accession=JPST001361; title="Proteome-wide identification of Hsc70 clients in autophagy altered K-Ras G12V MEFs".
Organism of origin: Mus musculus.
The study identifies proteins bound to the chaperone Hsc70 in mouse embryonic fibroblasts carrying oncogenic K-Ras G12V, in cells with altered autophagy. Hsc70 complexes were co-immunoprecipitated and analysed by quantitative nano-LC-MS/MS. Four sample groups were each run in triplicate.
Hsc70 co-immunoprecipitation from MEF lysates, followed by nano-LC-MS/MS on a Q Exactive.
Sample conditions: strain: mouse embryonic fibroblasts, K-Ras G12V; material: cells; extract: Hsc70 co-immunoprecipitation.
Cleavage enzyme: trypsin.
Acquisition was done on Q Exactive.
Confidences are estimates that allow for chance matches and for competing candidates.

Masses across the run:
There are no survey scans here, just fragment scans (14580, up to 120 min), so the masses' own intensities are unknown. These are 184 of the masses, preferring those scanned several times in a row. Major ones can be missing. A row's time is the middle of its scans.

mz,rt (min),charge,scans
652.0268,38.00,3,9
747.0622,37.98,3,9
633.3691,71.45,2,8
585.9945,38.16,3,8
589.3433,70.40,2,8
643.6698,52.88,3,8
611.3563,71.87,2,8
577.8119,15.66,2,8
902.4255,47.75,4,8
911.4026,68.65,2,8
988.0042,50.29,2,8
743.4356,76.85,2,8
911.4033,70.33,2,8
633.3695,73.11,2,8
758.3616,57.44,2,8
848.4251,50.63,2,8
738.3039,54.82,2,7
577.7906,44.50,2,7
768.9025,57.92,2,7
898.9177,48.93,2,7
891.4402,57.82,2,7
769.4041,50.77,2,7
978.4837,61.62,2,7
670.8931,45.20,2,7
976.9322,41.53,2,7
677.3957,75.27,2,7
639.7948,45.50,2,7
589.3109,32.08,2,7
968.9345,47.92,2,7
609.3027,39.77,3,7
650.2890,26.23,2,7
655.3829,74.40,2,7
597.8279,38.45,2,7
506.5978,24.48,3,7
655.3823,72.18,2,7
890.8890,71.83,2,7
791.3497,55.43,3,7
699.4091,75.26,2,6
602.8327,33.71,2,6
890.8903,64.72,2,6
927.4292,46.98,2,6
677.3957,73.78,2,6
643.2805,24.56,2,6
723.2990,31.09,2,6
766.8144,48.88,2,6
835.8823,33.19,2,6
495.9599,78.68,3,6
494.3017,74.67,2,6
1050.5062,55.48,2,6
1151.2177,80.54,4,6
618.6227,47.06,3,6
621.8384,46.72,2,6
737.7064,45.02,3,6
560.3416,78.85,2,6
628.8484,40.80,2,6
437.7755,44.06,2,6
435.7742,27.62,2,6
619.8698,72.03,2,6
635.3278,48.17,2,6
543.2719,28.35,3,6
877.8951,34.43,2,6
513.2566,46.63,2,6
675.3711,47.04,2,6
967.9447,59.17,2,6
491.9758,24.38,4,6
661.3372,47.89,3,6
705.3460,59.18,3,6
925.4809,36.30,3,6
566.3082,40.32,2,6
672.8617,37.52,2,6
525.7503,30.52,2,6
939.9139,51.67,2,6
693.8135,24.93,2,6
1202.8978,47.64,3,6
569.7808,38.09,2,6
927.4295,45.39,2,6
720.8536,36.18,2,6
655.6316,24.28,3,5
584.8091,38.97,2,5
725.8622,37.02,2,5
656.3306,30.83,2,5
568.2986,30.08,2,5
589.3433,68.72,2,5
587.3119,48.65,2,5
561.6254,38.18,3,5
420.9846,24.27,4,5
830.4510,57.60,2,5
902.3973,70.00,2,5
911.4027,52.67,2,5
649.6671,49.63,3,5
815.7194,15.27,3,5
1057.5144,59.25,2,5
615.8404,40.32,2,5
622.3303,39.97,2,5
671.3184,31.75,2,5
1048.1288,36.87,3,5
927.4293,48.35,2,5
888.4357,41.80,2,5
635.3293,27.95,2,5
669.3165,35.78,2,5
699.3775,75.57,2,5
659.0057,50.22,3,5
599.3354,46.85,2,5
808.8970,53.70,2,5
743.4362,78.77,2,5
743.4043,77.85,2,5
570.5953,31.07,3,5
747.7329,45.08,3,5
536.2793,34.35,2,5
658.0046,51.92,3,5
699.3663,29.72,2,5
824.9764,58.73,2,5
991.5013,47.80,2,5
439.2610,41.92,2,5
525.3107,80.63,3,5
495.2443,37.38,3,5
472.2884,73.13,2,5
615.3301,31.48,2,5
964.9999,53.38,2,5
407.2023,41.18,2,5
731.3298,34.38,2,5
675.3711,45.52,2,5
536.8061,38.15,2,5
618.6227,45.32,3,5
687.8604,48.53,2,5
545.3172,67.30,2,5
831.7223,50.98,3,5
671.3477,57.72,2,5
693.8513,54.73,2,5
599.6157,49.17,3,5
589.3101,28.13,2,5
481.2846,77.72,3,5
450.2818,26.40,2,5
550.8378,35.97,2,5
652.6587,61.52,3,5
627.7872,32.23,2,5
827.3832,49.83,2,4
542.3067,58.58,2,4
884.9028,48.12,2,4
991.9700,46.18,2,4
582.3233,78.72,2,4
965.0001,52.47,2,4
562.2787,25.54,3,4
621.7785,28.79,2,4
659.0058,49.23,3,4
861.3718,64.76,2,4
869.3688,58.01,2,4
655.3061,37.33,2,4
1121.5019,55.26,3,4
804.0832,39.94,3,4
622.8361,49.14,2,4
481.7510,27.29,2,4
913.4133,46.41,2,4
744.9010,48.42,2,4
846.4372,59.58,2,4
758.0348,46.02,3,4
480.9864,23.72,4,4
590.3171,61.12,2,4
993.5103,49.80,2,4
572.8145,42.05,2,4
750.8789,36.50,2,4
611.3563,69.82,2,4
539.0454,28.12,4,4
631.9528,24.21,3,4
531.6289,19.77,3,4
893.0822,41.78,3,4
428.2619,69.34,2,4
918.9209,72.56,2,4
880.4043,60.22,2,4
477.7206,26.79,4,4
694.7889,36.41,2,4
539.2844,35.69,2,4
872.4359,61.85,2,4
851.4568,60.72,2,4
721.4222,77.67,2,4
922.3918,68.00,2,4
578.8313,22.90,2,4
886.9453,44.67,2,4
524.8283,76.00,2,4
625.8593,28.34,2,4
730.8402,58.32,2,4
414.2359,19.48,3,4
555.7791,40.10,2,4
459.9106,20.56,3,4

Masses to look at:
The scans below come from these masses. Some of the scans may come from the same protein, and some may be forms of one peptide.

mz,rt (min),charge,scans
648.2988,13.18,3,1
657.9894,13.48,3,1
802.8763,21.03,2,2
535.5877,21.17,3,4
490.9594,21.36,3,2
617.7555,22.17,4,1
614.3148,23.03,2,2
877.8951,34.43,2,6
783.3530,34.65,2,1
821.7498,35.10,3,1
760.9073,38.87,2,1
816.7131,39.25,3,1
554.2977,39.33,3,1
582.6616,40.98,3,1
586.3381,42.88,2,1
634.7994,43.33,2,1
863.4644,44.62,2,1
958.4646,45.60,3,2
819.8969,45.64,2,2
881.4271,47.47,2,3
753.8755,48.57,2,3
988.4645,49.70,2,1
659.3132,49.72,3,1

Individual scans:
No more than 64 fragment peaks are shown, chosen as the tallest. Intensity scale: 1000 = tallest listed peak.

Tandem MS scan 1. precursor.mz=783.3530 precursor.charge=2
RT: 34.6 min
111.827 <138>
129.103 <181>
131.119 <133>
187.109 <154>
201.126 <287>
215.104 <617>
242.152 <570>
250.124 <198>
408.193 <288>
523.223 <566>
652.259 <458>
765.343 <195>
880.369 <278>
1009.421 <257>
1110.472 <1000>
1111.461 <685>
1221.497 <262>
Peptide matches:
1. VDIQTEDLEDGTCK (99%)
Peak assignments:
y_1-H2O	129.103
a_2	187.109
b_2	215.104
IQ internal	242.152
y_2	250.124
y_4	408.193
y_5	523.223
y_6	652.259
y_7	765.343
y_8	880.369
y_9	1009.421
y_10	1110.472
y_11-NH3	1221.497

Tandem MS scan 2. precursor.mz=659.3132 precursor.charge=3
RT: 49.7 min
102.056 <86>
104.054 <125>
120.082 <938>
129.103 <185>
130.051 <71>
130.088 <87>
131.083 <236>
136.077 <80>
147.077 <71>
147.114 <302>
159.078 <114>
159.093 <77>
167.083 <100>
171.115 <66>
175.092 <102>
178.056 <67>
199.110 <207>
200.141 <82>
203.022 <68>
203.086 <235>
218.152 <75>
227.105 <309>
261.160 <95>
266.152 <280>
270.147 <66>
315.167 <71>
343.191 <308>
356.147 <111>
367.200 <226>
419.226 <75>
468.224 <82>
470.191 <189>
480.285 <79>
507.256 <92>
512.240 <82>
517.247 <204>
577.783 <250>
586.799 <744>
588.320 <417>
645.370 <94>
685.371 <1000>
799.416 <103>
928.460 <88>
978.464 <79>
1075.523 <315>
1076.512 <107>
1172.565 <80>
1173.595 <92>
Peptide matches:
1. MASNIFGTPEENPPSWAK (99%)
Peak assignments:
immonium E	102.056
immonium M	104.054
immonium F	120.082
y_1-H2O	129.103
y_1-NH3	130.088
AS-CO internal	131.083
y_1	147.114
AS internal	159.078
immonium W	159.093
TP-CO internal	171.115
a_2	175.092
TP internal	199.110
y_2-H2O	200.141
b_2	203.086
y_2	218.152
PE internal	227.105
IF internal	261.160
SNI internal	315.167
y_6(2+)	343.191
PEE internal	356.147
PEEN internal	470.191
b_5	517.247
y_10(2+)	577.783
y_5	588.320
y_6	685.371
y_7	799.416
y_8	928.460

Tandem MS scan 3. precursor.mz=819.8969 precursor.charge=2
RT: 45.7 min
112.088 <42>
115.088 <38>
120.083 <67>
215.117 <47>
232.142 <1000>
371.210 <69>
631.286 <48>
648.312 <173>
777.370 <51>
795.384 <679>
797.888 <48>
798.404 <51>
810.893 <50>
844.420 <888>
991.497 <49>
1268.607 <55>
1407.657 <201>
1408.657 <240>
Peptide matches:
1. [+42.0106]-ATRGTVTDFPGFDGR (90%)
Peak assignments:
immonium R-NH3	112.088
immonium F	120.083
y_2-NH3	215.117
y_2	232.142
b_3	371.210
y_6-NH3	631.286
y_6	648.312
y_7-H2O	777.370
y_7	795.384
prec-H2O(2+)	810.893
b_8	844.420
b_9	991.497
y_12	1268.607
b_13	1407.657
b_13 13C	1408.657

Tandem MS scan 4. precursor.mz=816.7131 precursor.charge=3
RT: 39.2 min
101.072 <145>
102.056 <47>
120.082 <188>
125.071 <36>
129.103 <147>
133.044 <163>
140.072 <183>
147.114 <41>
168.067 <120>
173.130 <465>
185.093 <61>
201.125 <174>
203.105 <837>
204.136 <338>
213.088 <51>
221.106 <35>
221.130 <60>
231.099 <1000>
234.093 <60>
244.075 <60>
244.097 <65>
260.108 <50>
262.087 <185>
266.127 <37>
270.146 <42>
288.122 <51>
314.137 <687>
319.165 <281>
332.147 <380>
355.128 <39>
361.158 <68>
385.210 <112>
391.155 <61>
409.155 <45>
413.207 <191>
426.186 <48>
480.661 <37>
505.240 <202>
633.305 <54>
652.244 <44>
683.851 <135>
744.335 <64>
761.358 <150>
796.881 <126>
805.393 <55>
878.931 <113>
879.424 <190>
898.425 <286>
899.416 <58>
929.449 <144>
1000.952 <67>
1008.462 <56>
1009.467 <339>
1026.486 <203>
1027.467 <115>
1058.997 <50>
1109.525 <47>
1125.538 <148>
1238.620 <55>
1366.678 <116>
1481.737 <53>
Peptide matches:
1. TETVC[+57.0215]TFQDGALVQHQQWDGK (99%)
Peak assignments:
immonium Q	101.072
immonium E	102.056
immonium F	120.082
y_1-H2O	129.103
immonium C(cam)	133.044
y_1	147.114
TV-CO internal	173.130
TV internal	201.125
a_2	203.105
y_2	204.136
b_2-H2O	213.088
b_2	231.099
C[+57.0215]T-CO internal	234.093
C[+57.0215]T-H2O internal	244.075
VC[+57.0215] internal	260.108
C[+57.0215]T internal	262.087
QH internal	266.127
b_3-H2O	314.137
y_3	319.165
b_3	332.147
TVC[+57.0215] internal	361.158
C[+57.0215]TF internal	409.155
b_4-H2O	413.207
y_4	505.240
y_5	633.305
y_12(2+)	683.851
y_6-NH3	744.335
y_6	761.358
y_14-NH3(2+)	796.881
y_14(2+)	805.393
y_15(2+)	878.931
y_7	898.425
b_16-H2O(2+)	899.416
y_16(2+)	929.449
y_17-NH3(2+)	1000.952
y_8-H2O	1008.462
y_17(2+)	1009.467
y_8	1026.486
y_18(2+)	1058.997
y_19(2+)	1109.525
y_9	1125.538
y_10	1238.620
y_12	1366.678
y_13	1481.737

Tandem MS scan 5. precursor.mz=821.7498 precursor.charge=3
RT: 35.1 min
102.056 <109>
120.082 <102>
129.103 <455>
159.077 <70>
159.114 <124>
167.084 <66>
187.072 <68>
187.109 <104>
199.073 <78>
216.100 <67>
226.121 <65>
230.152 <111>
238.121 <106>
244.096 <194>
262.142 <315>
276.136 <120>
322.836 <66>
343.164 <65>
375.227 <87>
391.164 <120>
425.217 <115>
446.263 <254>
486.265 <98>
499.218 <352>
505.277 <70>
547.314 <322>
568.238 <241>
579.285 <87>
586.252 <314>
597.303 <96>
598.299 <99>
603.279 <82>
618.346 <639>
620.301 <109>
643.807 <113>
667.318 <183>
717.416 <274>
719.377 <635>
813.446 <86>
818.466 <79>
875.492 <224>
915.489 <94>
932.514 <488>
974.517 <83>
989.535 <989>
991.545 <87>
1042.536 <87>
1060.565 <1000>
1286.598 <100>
Peptide matches:
1. TKFQDVPSAGGESVAGGGTVATALDK (99%)
Peak assignments:
immonium E	102.056
immonium F	120.082
y_1-H2O	129.103
SA internal	159.077
SV-CO internal	159.114
GE internal	187.072
SV internal	187.109
SAG internal	216.100
b_2	230.152
QD internal	244.096
y_2	262.142
FQ internal	276.136
QDV internal	343.164
y_3	375.227
FQD internal	391.164
y_4	446.263
y_11-H2O(2+)	486.265
PSAGGE internal	499.218
b_4	505.277
y_5	547.314
b_5-NH3	603.279
y_6	618.346
b_5	620.301
b_13-H2O(2+)	643.807
y_7	717.416
b_6	719.377
y_8	818.466
y_9	875.492
y_10-NH3	915.489
y_10	932.514
b_9	974.517
y_11	989.535
y_12	1060.565
b_13-H2O	1286.598

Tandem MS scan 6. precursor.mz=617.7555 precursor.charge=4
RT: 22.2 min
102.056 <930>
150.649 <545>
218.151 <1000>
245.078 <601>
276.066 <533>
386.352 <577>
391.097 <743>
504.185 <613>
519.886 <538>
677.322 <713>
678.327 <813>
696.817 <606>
Peptide matches:
1. DC[+57.0215]DLQEDEAC[+57.0215]YNC[+57.0215]GRGGHIAK (90%)
Peak assignments:
immonium E	102.056
y_2	218.151
ED internal	245.078
b_2	276.066
b_3	391.097
b_4	504.185
y_12(2+)	696.817

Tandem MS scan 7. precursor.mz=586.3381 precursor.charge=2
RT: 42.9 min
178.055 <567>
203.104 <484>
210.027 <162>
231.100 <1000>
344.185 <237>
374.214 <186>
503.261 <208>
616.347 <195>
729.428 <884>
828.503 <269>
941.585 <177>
Peptide matches:
1. TELVLLEQAR (99%)
Peak assignments:
a_2	203.104
b_2	231.100
b_3	344.185
y_3	374.214
y_4	503.261
y_5	616.347
y_6	729.428
y_7	828.503
y_8	941.585

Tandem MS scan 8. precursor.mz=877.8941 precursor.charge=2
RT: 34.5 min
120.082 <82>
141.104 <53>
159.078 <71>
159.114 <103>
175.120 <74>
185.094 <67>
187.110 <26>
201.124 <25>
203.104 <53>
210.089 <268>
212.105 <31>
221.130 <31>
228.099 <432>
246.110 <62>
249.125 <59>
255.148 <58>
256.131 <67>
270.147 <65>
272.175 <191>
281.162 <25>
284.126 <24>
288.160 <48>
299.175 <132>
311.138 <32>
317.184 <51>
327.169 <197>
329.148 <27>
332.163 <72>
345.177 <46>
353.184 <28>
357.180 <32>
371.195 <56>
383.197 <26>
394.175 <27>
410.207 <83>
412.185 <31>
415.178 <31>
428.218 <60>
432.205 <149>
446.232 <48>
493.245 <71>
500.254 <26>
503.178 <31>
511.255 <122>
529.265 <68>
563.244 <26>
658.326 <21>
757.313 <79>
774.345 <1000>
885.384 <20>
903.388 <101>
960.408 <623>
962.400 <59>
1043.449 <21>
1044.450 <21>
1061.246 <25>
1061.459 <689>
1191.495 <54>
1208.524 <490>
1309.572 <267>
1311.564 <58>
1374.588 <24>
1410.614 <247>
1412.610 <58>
Peptide matches:
1. ASSVTTFTGEPNMC[+57.0215]PR (99%)
Peak assignments:
immonium F	120.082
b_2	159.078
SV-CO internal	159.114
y_1	175.120
TT-H2O internal	185.094
SV internal	187.110
VT internal	201.124
TT internal	203.104
PN internal	212.105
TF-CO internal	221.130
b_3-H2O	228.099
b_3	246.110
TF internal	249.125
y_2-NH3	255.148
SVT-H2O internal	270.147
y_2	272.175
GEP internal	284.126
SVT internal	288.160
a_4	317.184
b_4-H2O	327.169
b_4	345.177
y_3-NH3	415.178
b_5-H2O	428.218
y_3	432.205
b_5	446.232
PNMC[+57.0215] internal	503.178
b_6-H2O	529.265
y_4	563.244
y_6-NH3	757.313
y_6	774.345
y_7-H2O	885.384
y_7	903.388
y_8	960.408
y_9-H2O	1043.449
y_9-H2O 13C	1044.450
y_9	1061.459
y_10-NH3	1191.495
y_10	1208.524
y_11	1309.572
y_12	1410.614

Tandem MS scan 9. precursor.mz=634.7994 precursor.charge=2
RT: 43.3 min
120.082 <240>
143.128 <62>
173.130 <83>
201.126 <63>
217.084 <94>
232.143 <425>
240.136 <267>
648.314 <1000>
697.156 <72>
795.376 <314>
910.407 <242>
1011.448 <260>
Relative to scan 3, this peptide measures about 370.19 Da lighter. Shared peaks include scan 3's y_2, y_6 and y_7.
Peptide matches:
1. GTVTDFPGFDGR (90%)
Peak assignments:
immonium F	120.082
TV-CO internal	173.130
TV internal	201.126
TD internal	217.084
y_2	232.143
b_3-H2O	240.136
y_6	648.314
y_7	795.376
y_8	910.407
y_9	1011.448

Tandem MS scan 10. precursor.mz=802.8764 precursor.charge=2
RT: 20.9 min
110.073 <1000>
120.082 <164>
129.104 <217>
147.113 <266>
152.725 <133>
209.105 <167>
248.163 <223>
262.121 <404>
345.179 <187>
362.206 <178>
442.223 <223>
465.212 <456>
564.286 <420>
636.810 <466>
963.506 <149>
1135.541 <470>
Peptide matches:
1. FNAHGDANTIVCNTK (99%)
Peak assignments:
immonium H	110.073
immonium F	120.082
y_1-H2O	129.104
y_1	147.113
AH internal	209.105
y_2	248.163
b_2	262.121
y_3-NH3	345.179
y_3	362.206
y_4	465.212
y_5	564.286
y_12(2+)	636.810
y_9	963.506
y_11	1135.541

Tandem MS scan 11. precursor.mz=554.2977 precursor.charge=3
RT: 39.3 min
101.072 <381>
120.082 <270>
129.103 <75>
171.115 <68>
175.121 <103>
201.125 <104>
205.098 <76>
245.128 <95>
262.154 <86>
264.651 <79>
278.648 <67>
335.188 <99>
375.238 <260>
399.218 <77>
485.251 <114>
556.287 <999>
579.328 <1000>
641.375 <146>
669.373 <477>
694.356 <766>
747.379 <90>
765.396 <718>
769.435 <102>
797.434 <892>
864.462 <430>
Peptide matches:
1. ERQAALQVADGFISR (99%)
Peak assignments:
immonium Q	101.072
immonium F	120.082
VA internal	171.115
y_1	175.121
IS internal	201.125
GF internal	205.098
y_2-NH3	245.128
y_2	262.154
b_5(2+)	278.648
b_6(2+)	335.188
y_3	375.238
b_7(2+)	399.218
b_4	485.251
b_5	556.287
y_5	579.328
a_6	641.375
b_6	669.373
y_6	694.356
y_7-H2O	747.379
y_7	765.396
a_7	769.435
b_7	797.434
y_8	864.462

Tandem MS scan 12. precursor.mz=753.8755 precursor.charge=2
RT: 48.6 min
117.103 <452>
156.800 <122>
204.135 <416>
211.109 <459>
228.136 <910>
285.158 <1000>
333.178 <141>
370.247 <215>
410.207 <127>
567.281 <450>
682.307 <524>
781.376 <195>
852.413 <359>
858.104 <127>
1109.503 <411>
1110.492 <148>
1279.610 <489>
Peptide matches:
1. VQGLEQAVDSFEGK (99%)
Peak assignments:
y_2	204.135
b_2-NH3	211.109
b_2	228.136
b_3	285.158
y_3	333.178
y_5	567.281
y_6	682.307
y_7	781.376
y_8	852.413
y_12	1279.610

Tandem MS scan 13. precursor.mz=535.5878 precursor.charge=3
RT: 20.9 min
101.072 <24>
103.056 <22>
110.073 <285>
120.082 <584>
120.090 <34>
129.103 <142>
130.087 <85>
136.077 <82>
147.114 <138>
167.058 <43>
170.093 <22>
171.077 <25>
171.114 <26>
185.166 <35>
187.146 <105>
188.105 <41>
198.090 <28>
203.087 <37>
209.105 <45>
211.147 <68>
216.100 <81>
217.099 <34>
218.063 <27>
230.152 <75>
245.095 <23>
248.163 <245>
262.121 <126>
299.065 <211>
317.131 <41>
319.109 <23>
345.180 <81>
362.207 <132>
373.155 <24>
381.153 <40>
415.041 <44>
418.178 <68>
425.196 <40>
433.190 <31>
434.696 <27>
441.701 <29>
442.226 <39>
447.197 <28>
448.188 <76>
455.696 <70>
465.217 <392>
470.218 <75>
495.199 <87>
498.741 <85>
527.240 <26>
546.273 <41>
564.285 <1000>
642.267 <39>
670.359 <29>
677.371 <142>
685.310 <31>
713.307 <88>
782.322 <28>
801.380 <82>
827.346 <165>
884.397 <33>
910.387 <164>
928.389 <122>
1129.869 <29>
Same neutral mass as scan 10, in a different charge state and at about the same time. Shared peaks include that scan's b_2, y_1, y_2, y_3, y_4 and y_5.
Peptide matches:
1. FNAHGDANTIVCNTK (99%)
Peak assignments:
immonium H	110.073
immonium F	120.082
y_1-H2O	129.103
y_1-NH3	130.087
y_1	147.114
NT-CO internal	188.105
NT-H2O internal	198.090
VC internal	203.087
AH internal	209.105
NT internal	216.100
CN internal	218.063
y_2-H2O	230.152
b_2-NH3	245.095
y_2	248.163
b_2	262.121
VCN internal	317.131
CNT internal	319.109
y_3-NH3	345.180
y_3	362.207
AHGD internal	381.153
VCNT internal	418.178
a_4	442.226
y_4-NH3	448.188
b_9-H2O(2+)	455.696
y_4	465.217
b_4	470.218
b_5	527.240
y_5-H2O	546.273
y_5	564.285
b_6	642.267
y_6	677.371
a_7	685.310
b_7	713.307
b_8	827.346
b_9-H2O	910.387

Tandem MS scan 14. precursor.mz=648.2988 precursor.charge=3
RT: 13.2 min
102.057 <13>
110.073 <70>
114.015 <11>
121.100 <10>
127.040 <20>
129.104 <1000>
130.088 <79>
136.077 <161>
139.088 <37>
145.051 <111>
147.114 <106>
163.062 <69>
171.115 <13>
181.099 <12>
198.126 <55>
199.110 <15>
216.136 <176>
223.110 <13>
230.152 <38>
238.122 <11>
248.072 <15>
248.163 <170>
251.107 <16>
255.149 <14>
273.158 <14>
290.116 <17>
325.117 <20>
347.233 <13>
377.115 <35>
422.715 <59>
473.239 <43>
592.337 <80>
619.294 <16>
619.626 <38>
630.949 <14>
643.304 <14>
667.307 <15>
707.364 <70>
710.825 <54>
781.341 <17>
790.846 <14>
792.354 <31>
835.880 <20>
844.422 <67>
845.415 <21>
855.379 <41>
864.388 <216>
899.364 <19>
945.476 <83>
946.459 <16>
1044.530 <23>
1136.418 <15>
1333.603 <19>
Peptide matches:
1. KSGKEC[+57.0215]SLVDMMMPSDK (60%)
Peak assignments:
immonium E	102.057
y_1-H2O	129.104
y_1-NH3	130.088
y_1	147.114
b_2-H2O	198.126
b_2-NH3	199.110
b_2	216.136
b_3-H2O	255.149
b_3	273.158
EC[+57.0215]S internal	377.115
y_14(2+)	835.880
y_15-H2O(2+)	855.379
y_15(2+)	864.388

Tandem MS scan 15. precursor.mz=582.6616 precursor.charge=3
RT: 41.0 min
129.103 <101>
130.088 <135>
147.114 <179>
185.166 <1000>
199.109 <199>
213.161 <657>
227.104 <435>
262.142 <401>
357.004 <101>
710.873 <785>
Peptide matches:
1. VLLPEYGGTKVVLDDK (90%)
Peak assignments:
y_1-H2O	129.103
y_1-NH3	130.088
y_1	147.114
a_2	185.166
PE-CO internal	199.109
b_2	213.161
PE internal	227.104
y_2	262.142
y_13(2+)	710.873

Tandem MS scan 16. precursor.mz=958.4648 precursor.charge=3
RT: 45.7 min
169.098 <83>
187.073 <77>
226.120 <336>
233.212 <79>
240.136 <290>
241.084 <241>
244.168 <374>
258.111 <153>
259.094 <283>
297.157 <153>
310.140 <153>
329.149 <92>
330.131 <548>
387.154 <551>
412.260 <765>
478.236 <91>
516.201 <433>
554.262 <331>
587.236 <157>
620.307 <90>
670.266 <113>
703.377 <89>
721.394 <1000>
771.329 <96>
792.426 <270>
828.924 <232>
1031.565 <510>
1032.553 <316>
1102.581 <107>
Peptide matches:
1. [+42.0106]-SEAGEATTGGTTLPQAAADAPAAAPPDPAPK (90%)
Peak assignments:
AP internal	169.098
GE internal	187.073
PQ internal	226.120
APA internal	240.136
b_2-H2O	241.084
y_2	244.168
EAG internal	258.111
b_2	259.094
PQA internal	297.157
PPD internal	310.140
AGEA internal	329.149
b_3	330.131
b_4	387.154
y_4	412.260
PPDPA internal	478.236
b_5	516.201
PQAAAD internal	554.262
b_6	587.236
b_7-H2O	670.266
y_7-H2O	703.377
y_7	721.394
b_8-H2O	771.329
y_8	792.426
y_11	1031.565
y_12	1102.581

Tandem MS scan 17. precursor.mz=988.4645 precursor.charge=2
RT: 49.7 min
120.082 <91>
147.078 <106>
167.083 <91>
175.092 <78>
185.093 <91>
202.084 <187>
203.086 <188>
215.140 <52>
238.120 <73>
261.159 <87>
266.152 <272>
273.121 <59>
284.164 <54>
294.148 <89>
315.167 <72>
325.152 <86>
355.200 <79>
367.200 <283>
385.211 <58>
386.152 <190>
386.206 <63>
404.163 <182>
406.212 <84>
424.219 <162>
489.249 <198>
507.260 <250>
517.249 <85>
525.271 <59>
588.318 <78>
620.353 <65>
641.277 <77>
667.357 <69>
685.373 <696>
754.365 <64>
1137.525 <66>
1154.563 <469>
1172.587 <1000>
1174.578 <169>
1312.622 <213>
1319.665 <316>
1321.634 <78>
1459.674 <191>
The same neutral mass as scan 2, in a different charge state and at about the same time. Shared peaks include that scan's b_2, b_5, y_5 and y_6.
Peptide matches:
1. MASNIFGTPEENPPSWAK (90%)
Peak assignments:
immonium F	120.082
a_2	175.092
b_2	203.086
ASN internal	273.121
SNI internal	315.167
b_4-H2O	386.152
ASNI internal	386.206
b_4	404.163
a_5	489.249
b_5	517.249
y_5	588.318
y_6-H2O	667.357
y_6	685.373
y_10-NH3	1137.525
y_10	1154.563
y_12	1312.622

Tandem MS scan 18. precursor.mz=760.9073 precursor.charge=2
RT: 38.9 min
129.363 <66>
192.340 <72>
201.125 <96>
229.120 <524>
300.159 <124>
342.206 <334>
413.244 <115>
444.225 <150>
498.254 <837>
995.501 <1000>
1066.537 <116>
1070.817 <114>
Peptide matches:
1. VEILAPPNGSVPGDR (90%)
Peak assignments:
a_2	201.125
b_2	229.120
b_3	342.206
y_4	444.225
y_10(2+)	498.254
y_10	995.501
y_11	1066.537

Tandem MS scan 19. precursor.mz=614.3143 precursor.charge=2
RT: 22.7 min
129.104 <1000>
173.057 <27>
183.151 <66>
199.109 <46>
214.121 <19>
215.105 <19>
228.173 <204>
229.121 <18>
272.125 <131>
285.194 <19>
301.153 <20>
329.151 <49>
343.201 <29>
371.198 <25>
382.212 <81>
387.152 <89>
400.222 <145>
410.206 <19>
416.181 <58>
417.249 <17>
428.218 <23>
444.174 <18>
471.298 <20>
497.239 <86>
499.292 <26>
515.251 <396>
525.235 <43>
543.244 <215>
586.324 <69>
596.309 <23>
Peptide matches: unknown

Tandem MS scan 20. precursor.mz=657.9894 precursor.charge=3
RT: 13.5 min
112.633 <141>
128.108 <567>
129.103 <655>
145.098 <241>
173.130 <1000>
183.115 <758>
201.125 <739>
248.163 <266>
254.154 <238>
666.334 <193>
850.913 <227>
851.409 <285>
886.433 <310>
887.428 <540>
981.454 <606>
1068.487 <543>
Peptide matches:
1. VTASSAATSKSPSMSTTETK (90%)
Peak assignments:
y_1-H2O	129.103
a_2	173.130
b_2-H2O	183.115
b_2	201.125
y_2	248.163
b_3-H2O	254.154
y_6	666.334
y_17(2+)	850.913
y_17(2+) 13C	851.409
y_18(2+)	886.433
y_9	981.454
y_10	1068.487

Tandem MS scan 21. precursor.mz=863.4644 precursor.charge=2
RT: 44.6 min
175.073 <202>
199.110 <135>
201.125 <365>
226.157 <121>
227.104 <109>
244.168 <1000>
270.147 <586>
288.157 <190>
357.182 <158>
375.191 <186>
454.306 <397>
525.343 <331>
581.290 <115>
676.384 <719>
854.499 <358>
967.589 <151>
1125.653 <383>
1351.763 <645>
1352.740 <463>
Peptide matches:
1. SSLSPEGTLTVEAPLPK (99%)
Peak assignments:
b_2	175.073
PE-CO internal	199.110
SL internal	201.125
y_2-H2O	226.157
PE internal	227.104
y_2	244.168
b_3-H2O	270.147
b_3	288.157
b_4-H2O	357.182
b_4	375.191
y_4	454.306
y_5	525.343
y_13(2+)	676.384
y_8	854.499
y_9	967.589
y_11	1125.653
y_13	1351.763

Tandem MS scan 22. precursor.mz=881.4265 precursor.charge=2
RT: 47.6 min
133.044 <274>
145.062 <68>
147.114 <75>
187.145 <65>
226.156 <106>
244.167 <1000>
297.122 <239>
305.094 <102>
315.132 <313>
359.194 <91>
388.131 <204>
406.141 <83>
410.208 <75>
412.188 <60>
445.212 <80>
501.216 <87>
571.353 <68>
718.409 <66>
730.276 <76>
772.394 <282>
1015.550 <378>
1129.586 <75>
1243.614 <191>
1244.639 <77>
Peptide matches:
1. SGC[+57.0215]TINNPAEFIVDPK (99%)
Peak assignments:
immonium C(cam)	133.044
b_2	145.062
y_1	147.114
y_2-H2O	226.156
y_2	244.167
b_3	305.094
y_3	359.194
b_4-H2O	388.131
b_4	406.141
NPAE internal	412.188
PAEF internal	445.212
b_5-H2O	501.216
y_5	571.353
y_6	718.409
b_7-NH3	730.276
y_9	1015.550
y_10	1129.586

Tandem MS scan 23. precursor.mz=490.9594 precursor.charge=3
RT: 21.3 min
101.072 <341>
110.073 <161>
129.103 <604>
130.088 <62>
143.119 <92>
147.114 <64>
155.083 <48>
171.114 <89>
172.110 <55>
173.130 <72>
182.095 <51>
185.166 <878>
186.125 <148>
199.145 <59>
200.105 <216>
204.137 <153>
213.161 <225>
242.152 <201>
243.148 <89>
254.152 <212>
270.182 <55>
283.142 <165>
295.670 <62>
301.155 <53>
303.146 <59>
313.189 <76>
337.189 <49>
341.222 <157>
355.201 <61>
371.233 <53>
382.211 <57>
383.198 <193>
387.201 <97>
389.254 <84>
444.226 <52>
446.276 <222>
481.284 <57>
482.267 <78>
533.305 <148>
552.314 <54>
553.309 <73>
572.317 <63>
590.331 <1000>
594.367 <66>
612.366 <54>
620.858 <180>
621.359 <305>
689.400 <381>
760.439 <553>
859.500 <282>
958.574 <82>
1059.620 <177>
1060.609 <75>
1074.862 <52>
Peptide matches:
1. VLQATVVAVGSGGKGK (99%)
Peak assignments:
immonium Q	101.072
y_1-H2O	129.103
y_1-NH3	130.088
VA-CO internal	143.119
y_1	147.114
VA internal	171.114
QA-CO internal	172.110
a_2	185.166
y_2-H2O	186.125
VV internal	199.145
QA internal	200.105
y_2	204.137
b_2	213.161
LQ internal	242.152
GGK internal	243.148
VVA internal	270.182
QAT-H2O internal	283.142
y_7(2+)	295.670
QAT internal	301.155
LQA internal	313.189
b_3	341.222
ATVV internal	371.233
y_4	389.254
y_5	446.276
y_6	533.305
y_7-H2O	572.317
y_7	590.331
b_6-H2O	594.367
y_14-H2O(2+)	620.858
y_14-NH3(2+)	621.359
y_8	689.400
y_9	760.439
y_10	859.500
y_11	958.574
y_12	1059.620

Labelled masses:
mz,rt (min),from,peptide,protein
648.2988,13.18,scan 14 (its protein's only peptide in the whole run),KSGKEC[+57.0215]SLVDMMMPSDK (uncertain),"Ofd1, if the peptide is right (rests on one peptide)"
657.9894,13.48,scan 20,VTASSAATSKSPSMSTTETK,Cast
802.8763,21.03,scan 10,FNAHGDANTIVCNTK,Lgals1
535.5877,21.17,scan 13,FNAHGDANTIVCNTK,Lgals1
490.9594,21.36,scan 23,VLQATVVAVGSGGKGK,Hspe1
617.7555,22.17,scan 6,DC[+57.0215]DLQEDEAC[+57.0215]YNC[+57.0215]GRGGHIAK,Cnbp
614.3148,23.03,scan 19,not assigned,-
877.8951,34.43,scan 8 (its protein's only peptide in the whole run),ASSVTTFTGEPNMC[+57.0215]PR,Crip2 (rests on one peptide)
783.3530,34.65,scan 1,VDIQTEDLEDGTCK,Flnb
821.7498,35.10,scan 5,TKFQDVPSAGGESVAGGGTVATALDK,Cast
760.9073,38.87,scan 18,VEILAPPNGSVPGDR,Aimp1
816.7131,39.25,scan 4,TETVC[+57.0215]TFQDGALVQHQQWDGK,Fabp5
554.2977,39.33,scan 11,ERQAALQVADGFISR,Capg
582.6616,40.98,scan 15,VLLPEYGGTKVVLDDK,Hspe1
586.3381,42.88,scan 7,TELVLLEQAR,Ahnak2
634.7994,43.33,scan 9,GTVTDFPGFDGR,Anxa5
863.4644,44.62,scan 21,SSLSPEGTLTVEAPLPK,Hspb1
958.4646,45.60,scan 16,[+42.0106]-SEAGEATTGGTTLPQAAADAPAAAPPDPAPK,Ybx3
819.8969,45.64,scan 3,[+42.0106]-ATRGTVTDFPGFDGR,Anxa5
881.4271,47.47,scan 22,SGC[+57.0215]TINNPAEFIVDPK,Flnb
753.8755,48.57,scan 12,VQGLEQAVDSFEGK,Bag3
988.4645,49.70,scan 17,MASNIFGTPEENPPSWAK,Jpt1
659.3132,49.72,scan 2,MASNIFGTPEENPPSWAK,Jpt1

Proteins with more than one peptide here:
- Scans 1 and 22: 2 peptides of Filamin-B (Flnb, Q80X90). These scans cover residues 658-673 and 2045-2058 of its 2602 residues.
- Scans 3 and 9: 2 peptides of Annexin A5 (Anxa5, P48036). These scans cover residues 2-16 of its 319 residues.
- Scans 5 and 20: 2 peptides of Calpastatin (Cast, P51125). These scans cover residues 71-90 and 179-204 of its 788 residues.
- Scans 15 and 23: 2 peptides of 10 kDa heat shock protein, mitochondrial (Hspe1, Q64433). These scans cover residues 41-56 and 71-86 of its 102 residues.